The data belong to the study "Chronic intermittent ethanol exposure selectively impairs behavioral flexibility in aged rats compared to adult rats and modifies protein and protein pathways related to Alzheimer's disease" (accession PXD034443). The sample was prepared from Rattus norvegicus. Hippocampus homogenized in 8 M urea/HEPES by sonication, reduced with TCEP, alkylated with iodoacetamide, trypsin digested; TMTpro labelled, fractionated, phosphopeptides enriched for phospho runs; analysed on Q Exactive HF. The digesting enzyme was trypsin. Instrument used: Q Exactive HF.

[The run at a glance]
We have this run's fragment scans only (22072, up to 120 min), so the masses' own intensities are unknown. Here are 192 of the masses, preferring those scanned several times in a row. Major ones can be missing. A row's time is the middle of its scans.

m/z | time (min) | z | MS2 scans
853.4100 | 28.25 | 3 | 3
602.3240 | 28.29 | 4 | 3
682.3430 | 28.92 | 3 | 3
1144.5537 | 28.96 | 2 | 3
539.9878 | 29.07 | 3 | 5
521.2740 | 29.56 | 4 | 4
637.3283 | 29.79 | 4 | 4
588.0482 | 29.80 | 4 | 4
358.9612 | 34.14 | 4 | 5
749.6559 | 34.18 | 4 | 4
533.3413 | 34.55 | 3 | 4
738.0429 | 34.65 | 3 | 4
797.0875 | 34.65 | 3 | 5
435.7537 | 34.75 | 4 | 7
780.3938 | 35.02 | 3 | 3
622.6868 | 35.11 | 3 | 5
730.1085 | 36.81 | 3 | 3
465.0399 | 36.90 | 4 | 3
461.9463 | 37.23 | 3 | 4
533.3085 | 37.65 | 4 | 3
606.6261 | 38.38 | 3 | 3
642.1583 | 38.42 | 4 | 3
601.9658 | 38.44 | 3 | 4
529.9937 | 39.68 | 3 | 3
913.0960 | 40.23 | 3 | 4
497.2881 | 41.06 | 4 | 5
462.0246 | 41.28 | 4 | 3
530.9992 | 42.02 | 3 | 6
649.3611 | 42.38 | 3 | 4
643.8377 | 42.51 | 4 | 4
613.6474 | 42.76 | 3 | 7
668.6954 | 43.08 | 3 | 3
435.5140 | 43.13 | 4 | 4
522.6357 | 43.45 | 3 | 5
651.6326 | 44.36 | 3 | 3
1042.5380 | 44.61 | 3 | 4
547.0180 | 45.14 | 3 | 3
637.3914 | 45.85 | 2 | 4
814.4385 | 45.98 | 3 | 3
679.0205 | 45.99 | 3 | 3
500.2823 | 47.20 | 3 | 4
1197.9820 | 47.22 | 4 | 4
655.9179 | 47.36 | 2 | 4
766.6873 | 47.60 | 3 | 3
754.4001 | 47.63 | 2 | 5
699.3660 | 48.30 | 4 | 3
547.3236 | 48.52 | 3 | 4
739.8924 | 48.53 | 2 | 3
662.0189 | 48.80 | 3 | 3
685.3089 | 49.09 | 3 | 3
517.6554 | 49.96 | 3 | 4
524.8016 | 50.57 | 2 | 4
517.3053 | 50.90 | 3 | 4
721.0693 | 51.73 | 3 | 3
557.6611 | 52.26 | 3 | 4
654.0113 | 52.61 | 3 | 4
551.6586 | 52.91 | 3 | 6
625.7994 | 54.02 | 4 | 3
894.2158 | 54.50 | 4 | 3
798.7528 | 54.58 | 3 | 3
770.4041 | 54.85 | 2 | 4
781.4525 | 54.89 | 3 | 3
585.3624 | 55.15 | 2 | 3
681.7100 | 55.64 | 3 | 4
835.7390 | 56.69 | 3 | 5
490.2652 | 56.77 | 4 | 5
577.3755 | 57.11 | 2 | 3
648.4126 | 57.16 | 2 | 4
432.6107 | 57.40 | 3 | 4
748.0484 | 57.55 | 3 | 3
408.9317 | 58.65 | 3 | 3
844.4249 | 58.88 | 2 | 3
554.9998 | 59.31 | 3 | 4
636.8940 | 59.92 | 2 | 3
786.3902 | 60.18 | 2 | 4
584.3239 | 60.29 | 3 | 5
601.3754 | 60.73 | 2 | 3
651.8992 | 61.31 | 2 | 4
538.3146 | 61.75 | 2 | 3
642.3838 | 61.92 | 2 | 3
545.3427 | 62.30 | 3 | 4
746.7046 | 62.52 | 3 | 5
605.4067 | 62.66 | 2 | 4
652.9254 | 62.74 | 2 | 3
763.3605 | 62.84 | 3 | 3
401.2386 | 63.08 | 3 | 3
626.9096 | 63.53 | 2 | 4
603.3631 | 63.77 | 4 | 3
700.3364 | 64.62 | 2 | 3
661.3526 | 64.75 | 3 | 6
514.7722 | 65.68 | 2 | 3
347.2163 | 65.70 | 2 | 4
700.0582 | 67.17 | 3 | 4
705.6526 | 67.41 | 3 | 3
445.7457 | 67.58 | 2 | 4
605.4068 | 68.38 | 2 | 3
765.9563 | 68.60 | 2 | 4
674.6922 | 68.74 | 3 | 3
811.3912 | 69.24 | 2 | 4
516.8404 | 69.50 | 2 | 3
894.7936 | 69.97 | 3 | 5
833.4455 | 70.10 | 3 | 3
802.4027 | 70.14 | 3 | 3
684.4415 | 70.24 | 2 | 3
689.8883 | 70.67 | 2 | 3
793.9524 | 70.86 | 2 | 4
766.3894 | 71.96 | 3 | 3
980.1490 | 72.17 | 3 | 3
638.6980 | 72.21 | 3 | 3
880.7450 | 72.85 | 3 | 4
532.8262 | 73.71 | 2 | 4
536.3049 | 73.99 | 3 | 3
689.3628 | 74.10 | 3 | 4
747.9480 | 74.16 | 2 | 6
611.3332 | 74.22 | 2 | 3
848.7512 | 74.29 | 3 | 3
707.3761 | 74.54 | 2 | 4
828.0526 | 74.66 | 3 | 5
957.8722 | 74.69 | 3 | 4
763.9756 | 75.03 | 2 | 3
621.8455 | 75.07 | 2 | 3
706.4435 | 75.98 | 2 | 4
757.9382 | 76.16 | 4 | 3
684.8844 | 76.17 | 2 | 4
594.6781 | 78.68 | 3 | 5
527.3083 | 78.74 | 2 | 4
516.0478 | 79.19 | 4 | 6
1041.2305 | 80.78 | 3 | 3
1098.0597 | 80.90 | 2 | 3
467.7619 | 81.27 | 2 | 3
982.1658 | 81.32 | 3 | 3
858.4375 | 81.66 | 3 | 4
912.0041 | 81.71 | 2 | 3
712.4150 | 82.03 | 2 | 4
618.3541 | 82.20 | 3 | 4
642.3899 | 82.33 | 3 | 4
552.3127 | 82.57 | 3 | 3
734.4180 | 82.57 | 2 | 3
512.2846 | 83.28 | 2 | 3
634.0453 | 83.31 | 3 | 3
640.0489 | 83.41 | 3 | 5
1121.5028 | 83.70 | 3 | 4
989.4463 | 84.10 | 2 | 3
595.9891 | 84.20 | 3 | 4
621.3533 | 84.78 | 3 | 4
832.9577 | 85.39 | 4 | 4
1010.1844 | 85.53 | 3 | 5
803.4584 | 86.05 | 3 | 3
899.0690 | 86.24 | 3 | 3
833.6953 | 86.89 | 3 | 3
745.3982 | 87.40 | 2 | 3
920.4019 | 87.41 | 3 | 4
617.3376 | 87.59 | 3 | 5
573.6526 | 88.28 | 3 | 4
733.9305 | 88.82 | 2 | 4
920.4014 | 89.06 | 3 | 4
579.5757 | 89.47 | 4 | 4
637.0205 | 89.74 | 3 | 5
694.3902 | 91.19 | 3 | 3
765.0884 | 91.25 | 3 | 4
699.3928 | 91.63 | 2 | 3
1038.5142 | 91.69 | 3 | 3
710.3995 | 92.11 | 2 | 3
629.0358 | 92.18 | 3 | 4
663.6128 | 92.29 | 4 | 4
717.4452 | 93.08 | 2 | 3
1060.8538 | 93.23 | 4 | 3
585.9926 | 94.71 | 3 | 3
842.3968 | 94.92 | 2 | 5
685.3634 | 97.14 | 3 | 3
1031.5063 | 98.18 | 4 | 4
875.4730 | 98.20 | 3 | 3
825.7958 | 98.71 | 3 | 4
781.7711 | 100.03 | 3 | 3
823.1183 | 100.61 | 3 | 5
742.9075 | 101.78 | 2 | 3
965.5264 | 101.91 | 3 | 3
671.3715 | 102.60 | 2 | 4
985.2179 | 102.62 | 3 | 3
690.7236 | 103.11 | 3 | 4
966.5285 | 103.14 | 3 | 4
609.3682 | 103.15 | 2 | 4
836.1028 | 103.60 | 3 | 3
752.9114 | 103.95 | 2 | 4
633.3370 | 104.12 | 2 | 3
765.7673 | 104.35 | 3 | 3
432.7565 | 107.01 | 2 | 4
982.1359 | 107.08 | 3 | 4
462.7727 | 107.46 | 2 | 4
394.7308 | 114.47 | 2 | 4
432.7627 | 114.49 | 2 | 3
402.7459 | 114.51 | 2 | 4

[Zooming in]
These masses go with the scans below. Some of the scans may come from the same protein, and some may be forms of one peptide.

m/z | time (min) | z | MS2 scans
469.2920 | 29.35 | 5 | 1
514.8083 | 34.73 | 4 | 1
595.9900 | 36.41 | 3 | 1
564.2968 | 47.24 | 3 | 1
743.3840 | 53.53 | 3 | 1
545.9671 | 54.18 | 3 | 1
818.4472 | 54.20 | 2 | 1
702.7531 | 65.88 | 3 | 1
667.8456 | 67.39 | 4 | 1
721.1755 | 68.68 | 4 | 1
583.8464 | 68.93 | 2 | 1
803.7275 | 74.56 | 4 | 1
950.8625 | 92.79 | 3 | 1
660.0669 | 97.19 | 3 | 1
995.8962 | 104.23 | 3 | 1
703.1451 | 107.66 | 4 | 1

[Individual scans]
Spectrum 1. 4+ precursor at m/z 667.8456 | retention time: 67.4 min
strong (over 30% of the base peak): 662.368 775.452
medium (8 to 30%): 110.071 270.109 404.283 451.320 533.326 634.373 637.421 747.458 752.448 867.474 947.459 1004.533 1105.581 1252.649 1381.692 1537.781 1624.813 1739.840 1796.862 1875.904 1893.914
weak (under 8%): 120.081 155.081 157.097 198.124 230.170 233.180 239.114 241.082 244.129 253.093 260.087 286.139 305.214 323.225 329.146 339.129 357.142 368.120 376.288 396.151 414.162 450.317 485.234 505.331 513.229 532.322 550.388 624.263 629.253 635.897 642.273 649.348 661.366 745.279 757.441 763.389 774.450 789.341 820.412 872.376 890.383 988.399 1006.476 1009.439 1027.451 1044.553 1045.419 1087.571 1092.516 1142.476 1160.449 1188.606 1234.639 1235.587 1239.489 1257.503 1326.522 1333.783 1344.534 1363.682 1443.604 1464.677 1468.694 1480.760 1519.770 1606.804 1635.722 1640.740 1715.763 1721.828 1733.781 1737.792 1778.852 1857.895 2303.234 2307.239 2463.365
Peak identities: 110.07 (immonium H), 120.08 (immonium F), 155.08 (PG internal), 157.10 (GV internal), 239.11 (TH internal), 244.13 (SGV internal), 253.09 (HD internal), 260.09 (GDS internal), 270.11 (PGD internal), 286.14 (GVE internal), 305.21 (tag ion), 357.14 (PGDS internal), 368.12 (HDD internal), 376.29 (a1), 404.28 (b1), 414.16 (PGDSG internal), 451.32 (y1), 505.33 (a2), 513.23 (PGDSGV internal), 533.33 (b2), 550.39 (y2), 634.37 (a3), 637.42 (y3), 662.37 (b3), 747.46 (a4), 752.45 (y4), 757.44 (b4-H2O), 775.45 (b4), 867.47 (y5), 947.46 (y15++), 1004.53 (y6), 1044.55 (b7), 1087.57 (y7-H2O), 1105.58 (y7), 1188.61 (b9), 1234.64 (y8-H2O), 1252.65 (y8), 1363.68 (y9-H2O), 1381.69 (y9), 1480.76 (y10), 1519.77 (y11-H2O), 1537.78 (y11), 1606.80 (y12-H2O), 1624.81 (y12), 1721.83 (y13-H2O), 1739.84 (y13), 1778.85 (y14-H2O), 1796.86 (y14), 1875.90 (y15-H2O), 1893.91 (y15)
Top hit: [+304.2071]-VEELPGDSGVEFTHDDSVK[+304.2071] (99%)
From: F-box protein 2 (Fbxo2, A0A8I6A9Y7)

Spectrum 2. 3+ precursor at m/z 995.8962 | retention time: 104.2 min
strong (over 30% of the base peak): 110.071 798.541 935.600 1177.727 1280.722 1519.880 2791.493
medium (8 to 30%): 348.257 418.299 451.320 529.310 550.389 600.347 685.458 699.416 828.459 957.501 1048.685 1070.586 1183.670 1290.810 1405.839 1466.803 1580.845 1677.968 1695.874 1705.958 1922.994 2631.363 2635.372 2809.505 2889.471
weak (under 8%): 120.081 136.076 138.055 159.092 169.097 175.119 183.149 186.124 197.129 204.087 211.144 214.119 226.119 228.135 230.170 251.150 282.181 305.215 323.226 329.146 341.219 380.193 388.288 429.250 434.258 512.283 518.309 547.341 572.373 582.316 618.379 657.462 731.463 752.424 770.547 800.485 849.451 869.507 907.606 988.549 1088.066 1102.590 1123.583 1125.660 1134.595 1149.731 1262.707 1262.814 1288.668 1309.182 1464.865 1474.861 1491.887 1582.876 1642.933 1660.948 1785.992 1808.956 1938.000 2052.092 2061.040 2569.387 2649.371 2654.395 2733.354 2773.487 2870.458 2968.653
Peak identities: 110.07 (immonium H), 159.09 (immonium W), 169.10 (AP internal), 175.12 (y1), 183.15 (PL-CO internal), 211.14 (PL internal), 226.12 (APG internal), 251.15 (LH internal), 305.22 (tag ion), 380.19 (HLE internal), 418.30 (b1), 512.28 (y5-NH3), 518.31 (PGLLH internal), 529.31 (y5), 572.37 (b3), 582.32 (PLLEE internal), 600.35 (y6), 657.46 (a4), 685.46 (b4), 699.42 (y7), 770.55 (a5), 798.54 (b5), 828.46 (y8), 907.61 (a6), 935.60 (b6), 957.50 (y9), 1048.69 (b7), 1070.59 (y10), 1149.73 (a8), 1177.73 (b8), 1183.67 (y11), 1262.71 (y12-H2O), 1262.81 (a9), 1280.72 (y12), 1290.81 (b9), 1405.84 (b10), 1466.80 (y13), 1491.89 (a11), 1519.88 (b11), 1580.85 (y14), 1677.97 (a12), 1695.87 (y15), 1705.96 (b12), 1785.99 (b13-NH3), 1808.96 (y16), 1938.00 (y17)
Top hit: [+304.2071]-LPGLLHLEIDNWPLLEEVAPGSLR (99%)
From: Leucine rich repeat and Ig domain containing 3 (Lingo3, A0ABK0LAU1)

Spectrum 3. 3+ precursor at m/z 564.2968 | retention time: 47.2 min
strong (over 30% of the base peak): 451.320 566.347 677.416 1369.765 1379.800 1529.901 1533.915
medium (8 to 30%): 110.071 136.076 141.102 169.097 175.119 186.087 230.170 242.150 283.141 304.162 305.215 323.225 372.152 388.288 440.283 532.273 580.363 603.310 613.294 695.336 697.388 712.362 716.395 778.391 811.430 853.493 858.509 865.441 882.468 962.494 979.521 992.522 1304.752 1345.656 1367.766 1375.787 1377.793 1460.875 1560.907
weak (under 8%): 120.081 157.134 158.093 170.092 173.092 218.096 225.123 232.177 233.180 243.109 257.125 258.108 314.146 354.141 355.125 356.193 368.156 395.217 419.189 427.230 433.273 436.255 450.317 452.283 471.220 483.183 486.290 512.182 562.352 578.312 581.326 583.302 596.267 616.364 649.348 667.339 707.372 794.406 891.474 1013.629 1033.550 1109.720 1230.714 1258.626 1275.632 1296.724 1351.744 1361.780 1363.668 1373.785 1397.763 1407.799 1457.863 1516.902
Peak identities: 225.12 (b2-NH3), 242.15 (b2), 257.13 (NAA internal), 258.11 (AAD internal), 283.14 (PAN internal), 305.22 (tag ion), 314.15 (QNA internal), 356.19 (b3), 372.15 (NAAD internal), 427.23 (b4), 451.32 (y1), 566.35 (y2), 596.27 (b6-NH3), 613.29 (b6), 695.34 (b7-NH3), 697.39 (y3), 712.36 (b7), 794.41 (y4-NH3), 811.43 (y4), 865.44 (y5-NH3), 882.47 (y5), 962.49 (y6-NH3), 979.52 (y6)
Top hit: LQNAADVPANMDK[+304.2071] (99%)
From: Cytosolic purine 5'-nucleotidase (Nt5c2, D3ZMY7)

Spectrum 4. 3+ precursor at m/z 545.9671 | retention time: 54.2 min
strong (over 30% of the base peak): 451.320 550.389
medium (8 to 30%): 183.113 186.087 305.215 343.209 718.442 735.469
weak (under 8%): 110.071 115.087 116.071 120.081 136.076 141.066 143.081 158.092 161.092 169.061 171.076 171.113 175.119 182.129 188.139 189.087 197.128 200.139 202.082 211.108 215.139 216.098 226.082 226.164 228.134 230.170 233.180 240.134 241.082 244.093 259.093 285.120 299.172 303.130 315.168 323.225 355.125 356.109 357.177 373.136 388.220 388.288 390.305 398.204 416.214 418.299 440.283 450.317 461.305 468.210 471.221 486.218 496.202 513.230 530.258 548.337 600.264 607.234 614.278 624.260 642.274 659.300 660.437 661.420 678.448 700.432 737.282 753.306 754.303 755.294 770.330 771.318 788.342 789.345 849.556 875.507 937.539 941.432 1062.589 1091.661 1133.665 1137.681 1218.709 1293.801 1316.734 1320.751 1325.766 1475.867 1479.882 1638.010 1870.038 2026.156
Peak identities: 158.09 (GQ-CO internal), 161.09 (a2), 171.08 (b2-H2O), 171.11 (LG internal), 186.09 (GQ internal), 189.09 (b2), 200.14 (NL-CO internal), 202.08 (SN internal), 216.10 (NE-CO internal), 226.08 (NE-H2O internal), 226.16 (y1++), 228.13 (NL internal), 241.08 (EE-H2O internal), 244.09 (NE internal), 259.09 (EE internal), 285.12 (b3-H2O), 299.17 (LGQ internal), 303.13 (b3), 305.22 (tag ion), 315.17 (SNL internal), 355.13 (NEE-H2O internal), 357.18 (LNE internal), 373.14 (NEE internal), 388.22 (a4), 398.20 (b4-H2O), 416.21 (b4), 451.32 (y1), 471.22 (NLNE internal), 486.22 (LNEE internal), 513.23 (b5-NH3), 530.26 (b5), 550.39 (y2), 642.27 (b6-NH3), 659.30 (b6), 660.44 (y3-H2O), 661.42 (y3-NH3), 678.45 (y3), 718.44 (y4-NH3), 735.47 (y4), 770.33 (b7-H2O), 771.32 (b7-NH3), 788.34 (b7), 1316.73 (y9-NH3)
Top hit: TSNLNEELGQVK[+304.2071] (99%)
From: Phospholipid-transporting ATPase (Atp8a1, A6JDA0)

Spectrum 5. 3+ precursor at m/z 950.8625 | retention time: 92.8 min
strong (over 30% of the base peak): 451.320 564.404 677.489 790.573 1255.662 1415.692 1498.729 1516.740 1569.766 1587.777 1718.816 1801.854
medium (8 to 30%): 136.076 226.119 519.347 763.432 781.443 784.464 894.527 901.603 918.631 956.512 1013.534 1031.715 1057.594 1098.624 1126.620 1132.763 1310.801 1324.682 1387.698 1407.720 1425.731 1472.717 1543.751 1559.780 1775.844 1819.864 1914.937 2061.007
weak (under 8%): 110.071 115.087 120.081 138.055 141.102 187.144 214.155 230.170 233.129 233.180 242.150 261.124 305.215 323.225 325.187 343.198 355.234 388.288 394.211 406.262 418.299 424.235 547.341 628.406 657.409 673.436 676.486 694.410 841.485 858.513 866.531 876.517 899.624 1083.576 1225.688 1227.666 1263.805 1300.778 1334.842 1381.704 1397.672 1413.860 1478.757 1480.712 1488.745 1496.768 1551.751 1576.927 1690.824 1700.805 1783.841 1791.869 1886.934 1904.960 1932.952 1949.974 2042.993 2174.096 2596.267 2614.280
Peak identities: 110.07 (immonium H), 214.16 (IQ-CO internal), 242.15 (IQ internal), 305.22 (tag ion), 325.19 (TIQ-H2O internal), 343.20 (TIQ internal), 355.23 (IQI internal), 406.26 (b1), 451.32 (y1), 519.35 (b2), 564.40 (y2), 628.41 (a3), 677.49 (y3), 784.46 (b4), 790.57 (y4), 841.49 (b5), 901.60 (y5-NH3), 918.63 (y5), 956.51 (b6), 1013.53 (b7), 1031.72 (y6), 1098.62 (a8), 1126.62 (b8), 1132.76 (y7), 1227.67 (a9), 1255.66 (b9), 1263.81 (y8), 1334.84 (y9), 1387.70 (a10), 1397.67 (b10-H2O), 1415.69 (b10), 1488.75 (a11), 1498.73 (b11-H2O), 1516.74 (b11), 1559.78 (a12), 1569.77 (b12-H2O), 1587.78 (b12), 1690.82 (a13), 1700.81 (b13-H2O), 1718.82 (b13), 1791.87 (a14), 1801.85 (b14-H2O), 1819.86 (b14), 1904.96 (a15), 1914.94 (b15-H2O), 1932.95 (b15), 2042.99 (b16-H2O), 2061.01 (b16), 2174.10 (b17)
Top hit: [+304.2071]-TLHQGDGLEC[+57.0215]TAMTIQILLK[+304.2071] (99%)
From: Coatomer subunit epsilon (Cope, A6KA59)

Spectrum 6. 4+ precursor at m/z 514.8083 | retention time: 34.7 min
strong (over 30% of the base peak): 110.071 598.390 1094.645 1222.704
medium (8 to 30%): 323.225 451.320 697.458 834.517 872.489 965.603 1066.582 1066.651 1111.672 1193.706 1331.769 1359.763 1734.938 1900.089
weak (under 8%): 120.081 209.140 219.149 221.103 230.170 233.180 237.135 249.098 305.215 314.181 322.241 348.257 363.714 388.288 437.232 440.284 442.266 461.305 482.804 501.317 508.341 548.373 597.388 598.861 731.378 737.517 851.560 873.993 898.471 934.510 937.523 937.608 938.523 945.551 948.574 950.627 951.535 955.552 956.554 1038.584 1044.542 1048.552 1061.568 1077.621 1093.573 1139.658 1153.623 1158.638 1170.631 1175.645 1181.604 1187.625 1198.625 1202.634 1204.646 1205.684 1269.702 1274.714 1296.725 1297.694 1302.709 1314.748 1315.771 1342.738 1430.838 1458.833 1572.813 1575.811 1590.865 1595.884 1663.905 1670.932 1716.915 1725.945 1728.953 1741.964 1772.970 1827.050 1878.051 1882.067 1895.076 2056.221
Peak identities: 110.07 (immonium H), 120.08 (immonium F), 209.14 (HV-CO internal), 237.14 (HV internal), 305.22 (tag ion), 451.32 (y1), 598.39 (y2), 697.46 (y3), 737.52 (b1), 834.52 (y4), 851.56 (b2), 937.61 (a3), 945.55 (y5-NH3), 948.57 (b3-NH3), 965.60 (b3), 1066.65 (a4), 1077.62 (b4-NH3), 1094.65 (b4), 1222.70 (b5), 1331.77 (a6), 1342.74 (b6-NH3), 1359.76 (b6), 1430.84 (a7), 1458.83 (b7), 2056.22 (parent)
Top hit: [+304.2071]-K[+304.2071]NNEQHVFK[+304.2071] (99%)
From: Complement C2 (Q7TP05)

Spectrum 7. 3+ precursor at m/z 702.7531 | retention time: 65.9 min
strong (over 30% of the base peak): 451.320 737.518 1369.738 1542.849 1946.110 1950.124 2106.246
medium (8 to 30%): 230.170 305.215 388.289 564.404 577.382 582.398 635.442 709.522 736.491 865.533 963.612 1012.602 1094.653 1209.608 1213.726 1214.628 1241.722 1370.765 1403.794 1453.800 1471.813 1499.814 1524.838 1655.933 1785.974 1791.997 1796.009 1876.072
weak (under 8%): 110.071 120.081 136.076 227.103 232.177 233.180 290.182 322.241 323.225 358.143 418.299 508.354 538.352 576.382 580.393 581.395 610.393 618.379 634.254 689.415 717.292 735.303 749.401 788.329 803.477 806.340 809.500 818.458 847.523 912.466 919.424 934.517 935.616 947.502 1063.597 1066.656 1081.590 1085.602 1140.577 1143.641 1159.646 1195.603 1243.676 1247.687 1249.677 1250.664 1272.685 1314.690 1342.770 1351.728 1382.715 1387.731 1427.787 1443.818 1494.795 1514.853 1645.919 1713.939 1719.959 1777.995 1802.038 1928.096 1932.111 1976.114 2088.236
Peak identities: 120.08 (immonium F), 305.22 (tag ion), 358.14 (PEM internal), 451.32 (y1), 564.40 (y2), 634.25 (PEMFE internal), 635.44 (y3), 709.52 (a1), 735.30 (PEMFET internal), 736.49 (y4), 737.52 (b1), 847.52 (y5-H2O), 865.53 (y5), 935.62 (a3), 963.61 (b3), 1012.60 (y6), 1066.66 (a4), 1094.65 (b4), 1143.64 (y7), 1213.73 (a5), 1241.72 (b5), 1272.69 (y8), 1342.77 (a6), 1351.73 (y9-H2O), 1369.74 (y9), 1370.77 (b6), 1443.82 (a7), 1453.80 (b7-H2O), 1471.81 (b7), 1514.85 (a8), 1524.84 (b8-H2O), 1542.85 (b8), 1655.93 (b9), 2106.25 (parent)
Top hit: [+304.2071]-K[+304.2071]PEMFETAIK[+304.2071] (99%)
From: General transcription factor II-I (Gtf2i, Q5U2Y1)

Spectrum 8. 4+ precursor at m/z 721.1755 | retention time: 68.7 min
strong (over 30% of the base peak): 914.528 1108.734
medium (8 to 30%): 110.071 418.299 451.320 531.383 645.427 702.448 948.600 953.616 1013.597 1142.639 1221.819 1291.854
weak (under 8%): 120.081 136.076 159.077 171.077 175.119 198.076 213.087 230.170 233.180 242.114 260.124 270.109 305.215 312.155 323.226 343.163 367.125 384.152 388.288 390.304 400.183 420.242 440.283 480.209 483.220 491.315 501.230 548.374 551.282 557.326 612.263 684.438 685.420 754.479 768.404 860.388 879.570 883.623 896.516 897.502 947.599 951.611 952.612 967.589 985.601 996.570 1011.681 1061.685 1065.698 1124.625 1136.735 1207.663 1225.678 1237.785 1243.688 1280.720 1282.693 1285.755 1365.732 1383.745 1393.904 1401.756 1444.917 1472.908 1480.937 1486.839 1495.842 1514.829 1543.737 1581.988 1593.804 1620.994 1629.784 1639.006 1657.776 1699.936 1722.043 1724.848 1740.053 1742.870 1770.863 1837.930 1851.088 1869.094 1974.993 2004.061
Peak identities: 159.08 (TG internal), 213.09 (PD internal), 242.11 (TGT-H2O internal), 260.12 (TGT internal), 270.11 (GPD internal), 305.22 (tag ion), 312.16 (PDV internal), 384.15 (NGPD internal), 390.30 (a1), 418.30 (b1), 451.32 (y1), 531.38 (b2), 645.43 (b3), 684.44 (b4-H2O), 685.42 (b4-NH3), 702.45 (b4), 883.62 (y2), 896.52 (b6-H2O), 897.50 (b6-NH3), 914.53 (b6), 985.60 (a7), 996.57 (b7-NH3), 1011.68 (y3), 1013.60 (b7), 1108.73 (y4), 1124.63 (b8-H2O), 1142.64 (b8), 1221.82 (y5), 1225.68 (b9-H2O), 1243.69 (b9), 1282.69 (b10-H2O), 1383.75 (b11-H2O), 1393.90 (y7), 1401.76 (b11), 1480.94 (y8), 1581.99 (y9), 1620.99 (y10-H2O), 1639.01 (y10), 1722.04 (y11-H2O), 1740.05 (y11), 1851.09 (y12-H2O), 1869.09 (y12)
Top hit: [+304.2071]-LLNGPDVETGTSTAIPQK[+304.2071]K[+304.2071] (99%)
From: Putative divalent cation/proton antiporter TMEM165 (Tmem165, Q4V899)

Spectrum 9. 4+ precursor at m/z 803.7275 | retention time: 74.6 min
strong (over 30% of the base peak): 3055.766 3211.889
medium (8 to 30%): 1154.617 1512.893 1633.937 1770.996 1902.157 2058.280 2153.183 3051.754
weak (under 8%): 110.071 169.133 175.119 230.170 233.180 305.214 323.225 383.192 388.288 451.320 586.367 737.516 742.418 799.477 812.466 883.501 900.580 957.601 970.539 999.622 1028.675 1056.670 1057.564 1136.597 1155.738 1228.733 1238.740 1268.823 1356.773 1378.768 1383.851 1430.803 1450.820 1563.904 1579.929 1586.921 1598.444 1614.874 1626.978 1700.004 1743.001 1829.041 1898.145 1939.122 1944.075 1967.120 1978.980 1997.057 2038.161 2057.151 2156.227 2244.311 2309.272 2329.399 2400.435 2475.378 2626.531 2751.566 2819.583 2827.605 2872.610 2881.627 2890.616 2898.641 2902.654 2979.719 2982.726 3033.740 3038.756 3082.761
Peak identities: 175.12 (y1), 305.21 (tag ion), 586.37 (y5), 737.52 (b1), 799.48 (parent-NH3++++), 812.47 (y7), 883.50 (y8), 900.58 (b2), 957.60 (b3), 970.54 (y9), 1028.68 (a4), 1056.67 (b4), 1057.56 (y10), 1136.60 (y11-H2O), 1154.62 (y11), 1155.74 (b5), 1268.82 (b6), 1383.85 (b7), 1512.89 (b8), 1586.92 (y12), 1700.00 (y13), 1829.04 (y14), 1944.08 (y15), 2057.15 (y16), 2058.28 (b10), 2156.23 (y17), 2329.40 (b13), 2400.44 (b14), 2475.38 (y20), 2626.53 (b16), 3211.89 (parent)
Top hit: [+304.2071]-K[+304.2071]YGVVLDEIK[+304.2071]PSSAPELQAVR (99%)
From: Coatomer subunit epsilon (Cope, A6KA59)

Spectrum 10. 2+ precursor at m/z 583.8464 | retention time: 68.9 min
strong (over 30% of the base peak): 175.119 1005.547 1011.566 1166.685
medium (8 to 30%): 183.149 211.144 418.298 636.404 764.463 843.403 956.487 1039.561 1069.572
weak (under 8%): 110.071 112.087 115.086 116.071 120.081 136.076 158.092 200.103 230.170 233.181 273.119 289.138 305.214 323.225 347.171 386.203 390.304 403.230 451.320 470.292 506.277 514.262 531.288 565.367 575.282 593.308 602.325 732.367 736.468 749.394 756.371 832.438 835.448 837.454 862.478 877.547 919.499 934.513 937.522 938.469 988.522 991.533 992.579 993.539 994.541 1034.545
Peak identities: 112.09 (immonium R-NH3), 120.08 (immonium F), 158.09 (y1-NH3), 175.12 (y1), 273.12 (y2-NH3), 305.21 (tag ion), 347.17 (FAQ internal), 386.20 (y3-NH3), 390.30 (a1), 403.23 (y3), 418.30 (b1), 514.26 (y4-NH3), 531.29 (y4), 565.37 (b2), 602.33 (y5), 636.40 (b3), 732.37 (y6-NH3), 736.47 (a4), 749.39 (y6), 764.46 (b4), 877.55 (b5), 992.58 (b6), 1166.69 (parent)
Top hit: [+304.2071]-IFAQLDR (99%)
From: Lambda-crystallin homolog (Cryl1, Q811X6)

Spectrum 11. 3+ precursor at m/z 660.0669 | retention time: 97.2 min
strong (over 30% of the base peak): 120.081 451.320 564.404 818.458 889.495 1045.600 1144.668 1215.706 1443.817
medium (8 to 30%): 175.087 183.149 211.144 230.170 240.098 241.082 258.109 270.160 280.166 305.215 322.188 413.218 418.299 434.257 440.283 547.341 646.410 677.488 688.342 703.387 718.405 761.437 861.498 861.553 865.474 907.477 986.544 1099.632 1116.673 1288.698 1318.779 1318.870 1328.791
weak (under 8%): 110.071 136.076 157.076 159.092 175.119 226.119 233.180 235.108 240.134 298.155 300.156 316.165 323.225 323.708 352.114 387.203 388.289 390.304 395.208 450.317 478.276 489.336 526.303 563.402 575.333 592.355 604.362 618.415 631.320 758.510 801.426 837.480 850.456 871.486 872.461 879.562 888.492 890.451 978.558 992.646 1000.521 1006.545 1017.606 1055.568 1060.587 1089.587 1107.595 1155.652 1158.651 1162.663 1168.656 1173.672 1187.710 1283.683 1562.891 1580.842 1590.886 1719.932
Peak identities: 159.09 (immonium W), 226.12 (GAP internal), 305.22 (tag ion), 413.22 (PLW[+15.9949] internal), 434.26 (b1), 440.28 (y4++), 451.32 (y1), 526.30 (PLW[+15.9949]L internal), 547.34 (b2), 564.40 (y2), 618.42 (a3), 646.41 (b3), 677.49 (y3), 761.44 (b4), 818.46 (b5), 861.50 (a6), 861.55 (y4-H2O), 871.49 (b6-H2O), 879.56 (y4), 889.50 (b6), 986.54 (b7), 992.65 (y5), 1099.63 (b8)
Top hit: [+304.2071]-ELVDGAPLW[+15.9949]LLK[+304.2071] (90%)
From: F-box protein 2 (Fbxo2, A0A8I6A9Y7)

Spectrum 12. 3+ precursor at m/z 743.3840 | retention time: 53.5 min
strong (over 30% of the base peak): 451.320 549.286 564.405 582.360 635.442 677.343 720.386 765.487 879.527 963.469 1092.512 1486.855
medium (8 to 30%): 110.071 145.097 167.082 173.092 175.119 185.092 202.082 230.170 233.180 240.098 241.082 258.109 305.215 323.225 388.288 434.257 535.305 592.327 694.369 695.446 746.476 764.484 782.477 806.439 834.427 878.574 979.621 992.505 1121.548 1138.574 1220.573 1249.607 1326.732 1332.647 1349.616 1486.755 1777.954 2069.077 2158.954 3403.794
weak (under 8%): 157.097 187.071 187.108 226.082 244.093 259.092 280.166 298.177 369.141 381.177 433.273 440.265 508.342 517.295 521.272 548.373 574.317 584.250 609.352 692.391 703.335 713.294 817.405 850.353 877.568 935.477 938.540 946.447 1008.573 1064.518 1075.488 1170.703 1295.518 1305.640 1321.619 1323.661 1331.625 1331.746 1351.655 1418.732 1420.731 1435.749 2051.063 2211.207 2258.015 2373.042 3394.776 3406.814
Peak identities: 280.17 (PSI-H2O internal), 298.18 (PSI internal), 305.22 (tag ion), 434.26 (b1), 440.27 (y5++), 451.32 (y1), 517.30 (b2-H2O), 535.31 (b2), 574.32 (b3-H2O), 582.36 (y2), 592.33 (b3), 692.39 (a4), 695.45 (y3), 720.39 (b4), 782.48 (y4), 817.41 (b5-NH3), 834.43 (b5), 879.53 (y5), 935.48 (a6), 946.45 (b6-NH3), 963.47 (b6), 1008.57 (y6), 1064.52 (a7), 1075.49 (b7-NH3), 1092.51 (b7), 1220.57 (b8), 1321.62 (a9), 1349.62 (b9)
Top hit: [+304.2071]-ETGQNEEQEPSIMK[+304.2071] (99%)
From: Sterile alpha motif domain containing 9 like (Samd9l, A0A8I6AKY8)

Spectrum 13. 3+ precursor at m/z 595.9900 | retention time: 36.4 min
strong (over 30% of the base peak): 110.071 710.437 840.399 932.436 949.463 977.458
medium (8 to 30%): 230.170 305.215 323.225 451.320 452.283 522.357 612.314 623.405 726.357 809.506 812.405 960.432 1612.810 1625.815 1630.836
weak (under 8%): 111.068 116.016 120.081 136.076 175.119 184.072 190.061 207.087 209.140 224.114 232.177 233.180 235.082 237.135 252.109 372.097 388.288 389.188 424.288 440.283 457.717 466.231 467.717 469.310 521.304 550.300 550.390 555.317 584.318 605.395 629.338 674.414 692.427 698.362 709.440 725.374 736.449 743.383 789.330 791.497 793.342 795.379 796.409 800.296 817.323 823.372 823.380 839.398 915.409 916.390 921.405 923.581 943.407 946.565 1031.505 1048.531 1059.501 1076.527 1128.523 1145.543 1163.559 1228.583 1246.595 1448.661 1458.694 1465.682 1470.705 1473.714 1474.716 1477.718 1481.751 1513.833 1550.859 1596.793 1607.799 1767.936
Peak identities: 110.07 (immonium H), 120.08 (immonium F), 209.14 (HV-CO internal), 224.11 (NH-CO internal), 237.14 (HV internal), 252.11 (NH internal), 305.22 (tag ion), 424.29 (a1), 451.32 (y1), 452.28 (b1), 522.36 (y2), 584.32 (a2), 605.40 (y3-H2O), 612.31 (b2), 623.41 (y3), 692.43 (y4-H2O), 698.36 (a3), 710.44 (y4), 726.36 (b3), 791.50 (y5-H2O), 809.51 (y5), 812.41 (a4), 823.37 (b4-NH3), 840.40 (b4), 946.57 (y6), 949.46 (a5), 960.43 (b5-NH3), 977.46 (b5), 1048.53 (a6), 1059.50 (b6-NH3), 1076.53 (b6), 1145.54 (b7-H2O), 1163.56 (b7), 1246.60 (b8-H2O)
Top hit: [+304.2071]-FC[+57.0215]NNHVSTAK[+304.2071] (99%)
From: Phospholipid-transporting ATPase (Atp8a1, A6JDA0)

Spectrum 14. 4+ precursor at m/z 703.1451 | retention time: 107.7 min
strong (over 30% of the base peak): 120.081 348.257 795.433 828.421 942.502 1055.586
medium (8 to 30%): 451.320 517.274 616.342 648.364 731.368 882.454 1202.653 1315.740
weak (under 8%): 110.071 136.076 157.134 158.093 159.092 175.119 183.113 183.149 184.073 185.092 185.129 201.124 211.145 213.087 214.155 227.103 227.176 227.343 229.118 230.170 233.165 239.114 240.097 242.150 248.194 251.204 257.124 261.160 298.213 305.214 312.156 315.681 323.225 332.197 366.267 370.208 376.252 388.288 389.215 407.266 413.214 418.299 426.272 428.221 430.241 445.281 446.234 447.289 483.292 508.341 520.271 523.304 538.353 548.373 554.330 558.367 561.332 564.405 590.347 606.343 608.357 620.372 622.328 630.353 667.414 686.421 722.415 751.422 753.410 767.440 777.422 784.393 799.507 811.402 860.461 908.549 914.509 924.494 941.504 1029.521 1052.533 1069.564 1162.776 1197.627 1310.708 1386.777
Peak identities: 120.08 (immonium F), 157.13 (IA-CO internal), 158.09 (y1-NH3), 175.12 (y1), 183.15 (IP-CO internal), 185.09 (SP internal), 185.13 (IA internal), 211.15 (IP internal), 213.09 (PD internal), 214.16 (LQ-CO internal), 227.18 (LL internal), 233.17 (FL-CO internal), 242.15 (LQ internal), 257.12 (QQ internal), 261.16 (FL internal), 298.21 (IAL internal), 305.21 (tag ion), 312.16 (PDV internal), 332.20 (FIA internal), 348.26 (a1), 370.21 (LQQ internal), 376.25 (b1), 413.21 (y4-NH3), 426.27 (ALLQ internal), 430.24 (y4), 445.28 (LFIA internal), 447.29 (b2), 483.29 (LLQQ internal), 517.27 (y5), 561.33 (b3), 616.34 (y6), 620.37 (a4), 630.35 (b4-H2O), 648.36 (b4), 731.37 (y7), 767.44 (a5), 777.42 (b5-H2O), 795.43 (b5), 811.40 (y8-NH3), 828.42 (y8), 914.51 (a6), 924.49 (b6-H2O), 941.50 (y9), 942.50 (b6), 1052.53 (y10-NH3), 1055.59 (b7), 1069.56 (y10), 1197.63 (y11), 1202.65 (b8), 1310.71 (y12), 1315.74 (b9), 1386.78 (b10)
Top hit: [+304.2071]-AANSFFLFIALLQQIPDVSPTGR (99%)
From: Phospholipid-transporting ATPase (Atp8a1, A6JDA0)

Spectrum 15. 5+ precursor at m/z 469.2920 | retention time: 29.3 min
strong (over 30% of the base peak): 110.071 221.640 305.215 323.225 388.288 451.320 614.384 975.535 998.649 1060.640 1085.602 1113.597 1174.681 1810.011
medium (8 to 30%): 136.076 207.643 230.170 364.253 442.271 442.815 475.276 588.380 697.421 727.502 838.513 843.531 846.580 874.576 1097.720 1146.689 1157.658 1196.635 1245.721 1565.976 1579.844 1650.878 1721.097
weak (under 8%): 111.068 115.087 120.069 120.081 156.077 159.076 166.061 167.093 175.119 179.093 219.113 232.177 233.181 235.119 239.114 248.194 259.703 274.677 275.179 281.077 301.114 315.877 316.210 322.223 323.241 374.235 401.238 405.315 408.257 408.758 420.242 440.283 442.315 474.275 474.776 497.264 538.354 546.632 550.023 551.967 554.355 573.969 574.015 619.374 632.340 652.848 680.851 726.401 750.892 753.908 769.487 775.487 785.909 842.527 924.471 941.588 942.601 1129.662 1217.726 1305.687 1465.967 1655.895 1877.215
Peak identities: 110.07 (immonium H), 221.64 (b1++), 301.11 (ADN internal), 305.22 (tag ion), 315.88 (b3+++), 442.27 (b1), 442.32 (y2++), 451.32 (y1), 619.37 (K[+304.2071]AD internal), 846.58 (a2), 874.58 (b2), 998.65 (y3), 1060.64 (b4), 1097.72 (y4), 1146.69 (a5), 1157.66 (b5-NH3), 1174.68 (b5), 1217.73 (a6), 1245.72 (b6)
Top hit: [+304.2071]-HK[+304.2071]ADNAVN[+0.9840]K[+304.2071]K[+304.2071] (90%)
From: Phospholipid-transporting ATPase (Atp8a1, A6JDA0)

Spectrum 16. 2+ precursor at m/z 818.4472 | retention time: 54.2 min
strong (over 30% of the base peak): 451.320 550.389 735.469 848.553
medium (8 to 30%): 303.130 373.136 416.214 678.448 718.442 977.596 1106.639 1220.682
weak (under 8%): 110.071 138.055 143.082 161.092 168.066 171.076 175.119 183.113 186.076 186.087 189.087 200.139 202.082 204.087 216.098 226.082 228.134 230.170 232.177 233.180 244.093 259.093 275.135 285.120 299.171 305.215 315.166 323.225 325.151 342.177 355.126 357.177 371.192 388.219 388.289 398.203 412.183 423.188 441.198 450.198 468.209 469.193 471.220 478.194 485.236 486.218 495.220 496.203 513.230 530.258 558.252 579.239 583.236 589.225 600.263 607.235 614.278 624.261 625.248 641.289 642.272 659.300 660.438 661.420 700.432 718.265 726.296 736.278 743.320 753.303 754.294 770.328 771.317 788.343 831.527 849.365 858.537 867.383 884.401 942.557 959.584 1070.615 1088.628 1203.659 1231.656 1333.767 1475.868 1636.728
Same neutral mass as scan 4, in a different charge state and at about the same time. The peaks in common include scan 4's b4, b5, b6, b7, y1, y2, y3 and y4.
Peak identities: 161.09 (a2), 171.08 (b2-H2O), 186.09 (GQ internal), 189.09 (b2), 200.14 (NL-CO internal), 202.08 (SN internal), 216.10 (NE-CO internal), 226.08 (NE-H2O internal), 228.13 (NL internal), 244.09 (NE internal), 259.09 (EE internal), 275.14 (a3), 285.12 (b3-H2O), 299.17 (LGQ internal), 303.13 (b3), 305.22 (tag ion), 315.17 (SNL internal), 342.18 (NLN internal), 355.13 (NEE-H2O internal), 357.18 (LNE internal), 373.14 (NEE internal), 388.22 (a4), 398.20 (b4-H2O), 416.21 (b4), 451.32 (y1), 471.22 (NLNE internal), 486.22 (LNEE internal), 513.23 (b5-NH3), 530.26 (b5), 550.39 (y2), 641.29 (b6-H2O), 642.27 (b6-NH3), 659.30 (b6), 660.44 (y3-H2O), 661.42 (y3-NH3), 678.45 (y3), 718.44 (y4-NH3), 735.47 (y4), 770.33 (b7-H2O), 771.32 (b7-NH3), 788.34 (b7), 831.53 (y5-NH3), 848.55 (y5), 884.40 (b8-NH3), 959.58 (y6-H2O), 977.60 (y6), 1088.63 (y7-H2O), 1106.64 (y7), 1203.66 (y8-NH3), 1220.68 (y8), 1333.77 (y9)
Top hit: TSNLNEELGQVK[+304.2071] (99%)
From: Phospholipid-transporting ATPase (Atp8a1, A6JDA0)

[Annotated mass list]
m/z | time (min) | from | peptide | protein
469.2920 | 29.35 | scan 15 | [+304.2071]-HK[+304.2071]ADNAVN[+0.9840]K[+304.2071]K[+304.2071] | Atp8a1
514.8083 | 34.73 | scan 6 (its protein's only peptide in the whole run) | [+304.2071]-K[+304.2071]NNEQHVFK[+304.2071] | Complement C2 (Q7TP05) (rests on one peptide)
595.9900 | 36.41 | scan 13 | [+304.2071]-FC[+57.0215]NNHVSTAK[+304.2071] | Atp8a1
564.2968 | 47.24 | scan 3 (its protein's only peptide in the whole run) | LQNAADVPANMDK[+304.2071] | Nt5c2 (rests on one peptide)
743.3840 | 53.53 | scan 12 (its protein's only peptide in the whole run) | [+304.2071]-ETGQNEEQEPSIMK[+304.2071] | Samd9l (rests on one peptide)
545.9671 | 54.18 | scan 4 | TSNLNEELGQVK[+304.2071] | Atp8a1
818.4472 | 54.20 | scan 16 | TSNLNEELGQVK[+304.2071] | Atp8a1
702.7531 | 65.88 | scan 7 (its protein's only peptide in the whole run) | [+304.2071]-K[+304.2071]PEMFETAIK[+304.2071] | Gtf2i (rests on one peptide)
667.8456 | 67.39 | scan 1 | [+304.2071]-VEELPGDSGVEFTHDDSVK[+304.2071] | Fbxo2
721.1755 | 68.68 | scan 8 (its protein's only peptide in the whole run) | [+304.2071]-LLNGPDVETGTSTAIPQK[+304.2071]K[+304.2071] | Tmem165 (rests on one peptide)
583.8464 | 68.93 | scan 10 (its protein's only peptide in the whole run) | [+304.2071]-IFAQLDR | Cryl1 (rests on one peptide)
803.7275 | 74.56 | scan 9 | [+304.2071]-K[+304.2071]YGVVLDEIK[+304.2071]PSSAPELQAVR | Cope
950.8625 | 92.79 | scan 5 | [+304.2071]-TLHQGDGLEC[+57.0215]TAMTIQILLK[+304.2071] | Cope
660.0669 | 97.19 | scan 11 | [+304.2071]-ELVDGAPLW[+15.9949]LLK[+304.2071] | Fbxo2
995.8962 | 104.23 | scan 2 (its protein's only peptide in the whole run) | [+304.2071]-LPGLLHLEIDNWPLLEEVAPGSLR | Lingo3 (rests on one peptide)
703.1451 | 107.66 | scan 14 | [+304.2071]-AANSFFLFIALLQQIPDVSPTGR | Atp8a1

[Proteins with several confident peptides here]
- Scans 1 and 11: 2 peptides of F-box protein 2 (Fbxo2, A0A8I6A9Y7). These scans cover residues 180-191 and 248-266 of its 393 residues.
- Scans 4, 13, 14, 15 and 16: 4 peptides of Phospholipid-transporting ATPase (Atp8a1, A6JDA0). These scans cover residues 49-58, 76-98, 124-133 and 393-404 of its 1088 residues.
- Scans 5 and 9: 2 peptides of Coatomer subunit epsilon (Cope, A6KA59). These scans cover residues 65-85 and 139-158 of its 340 residues.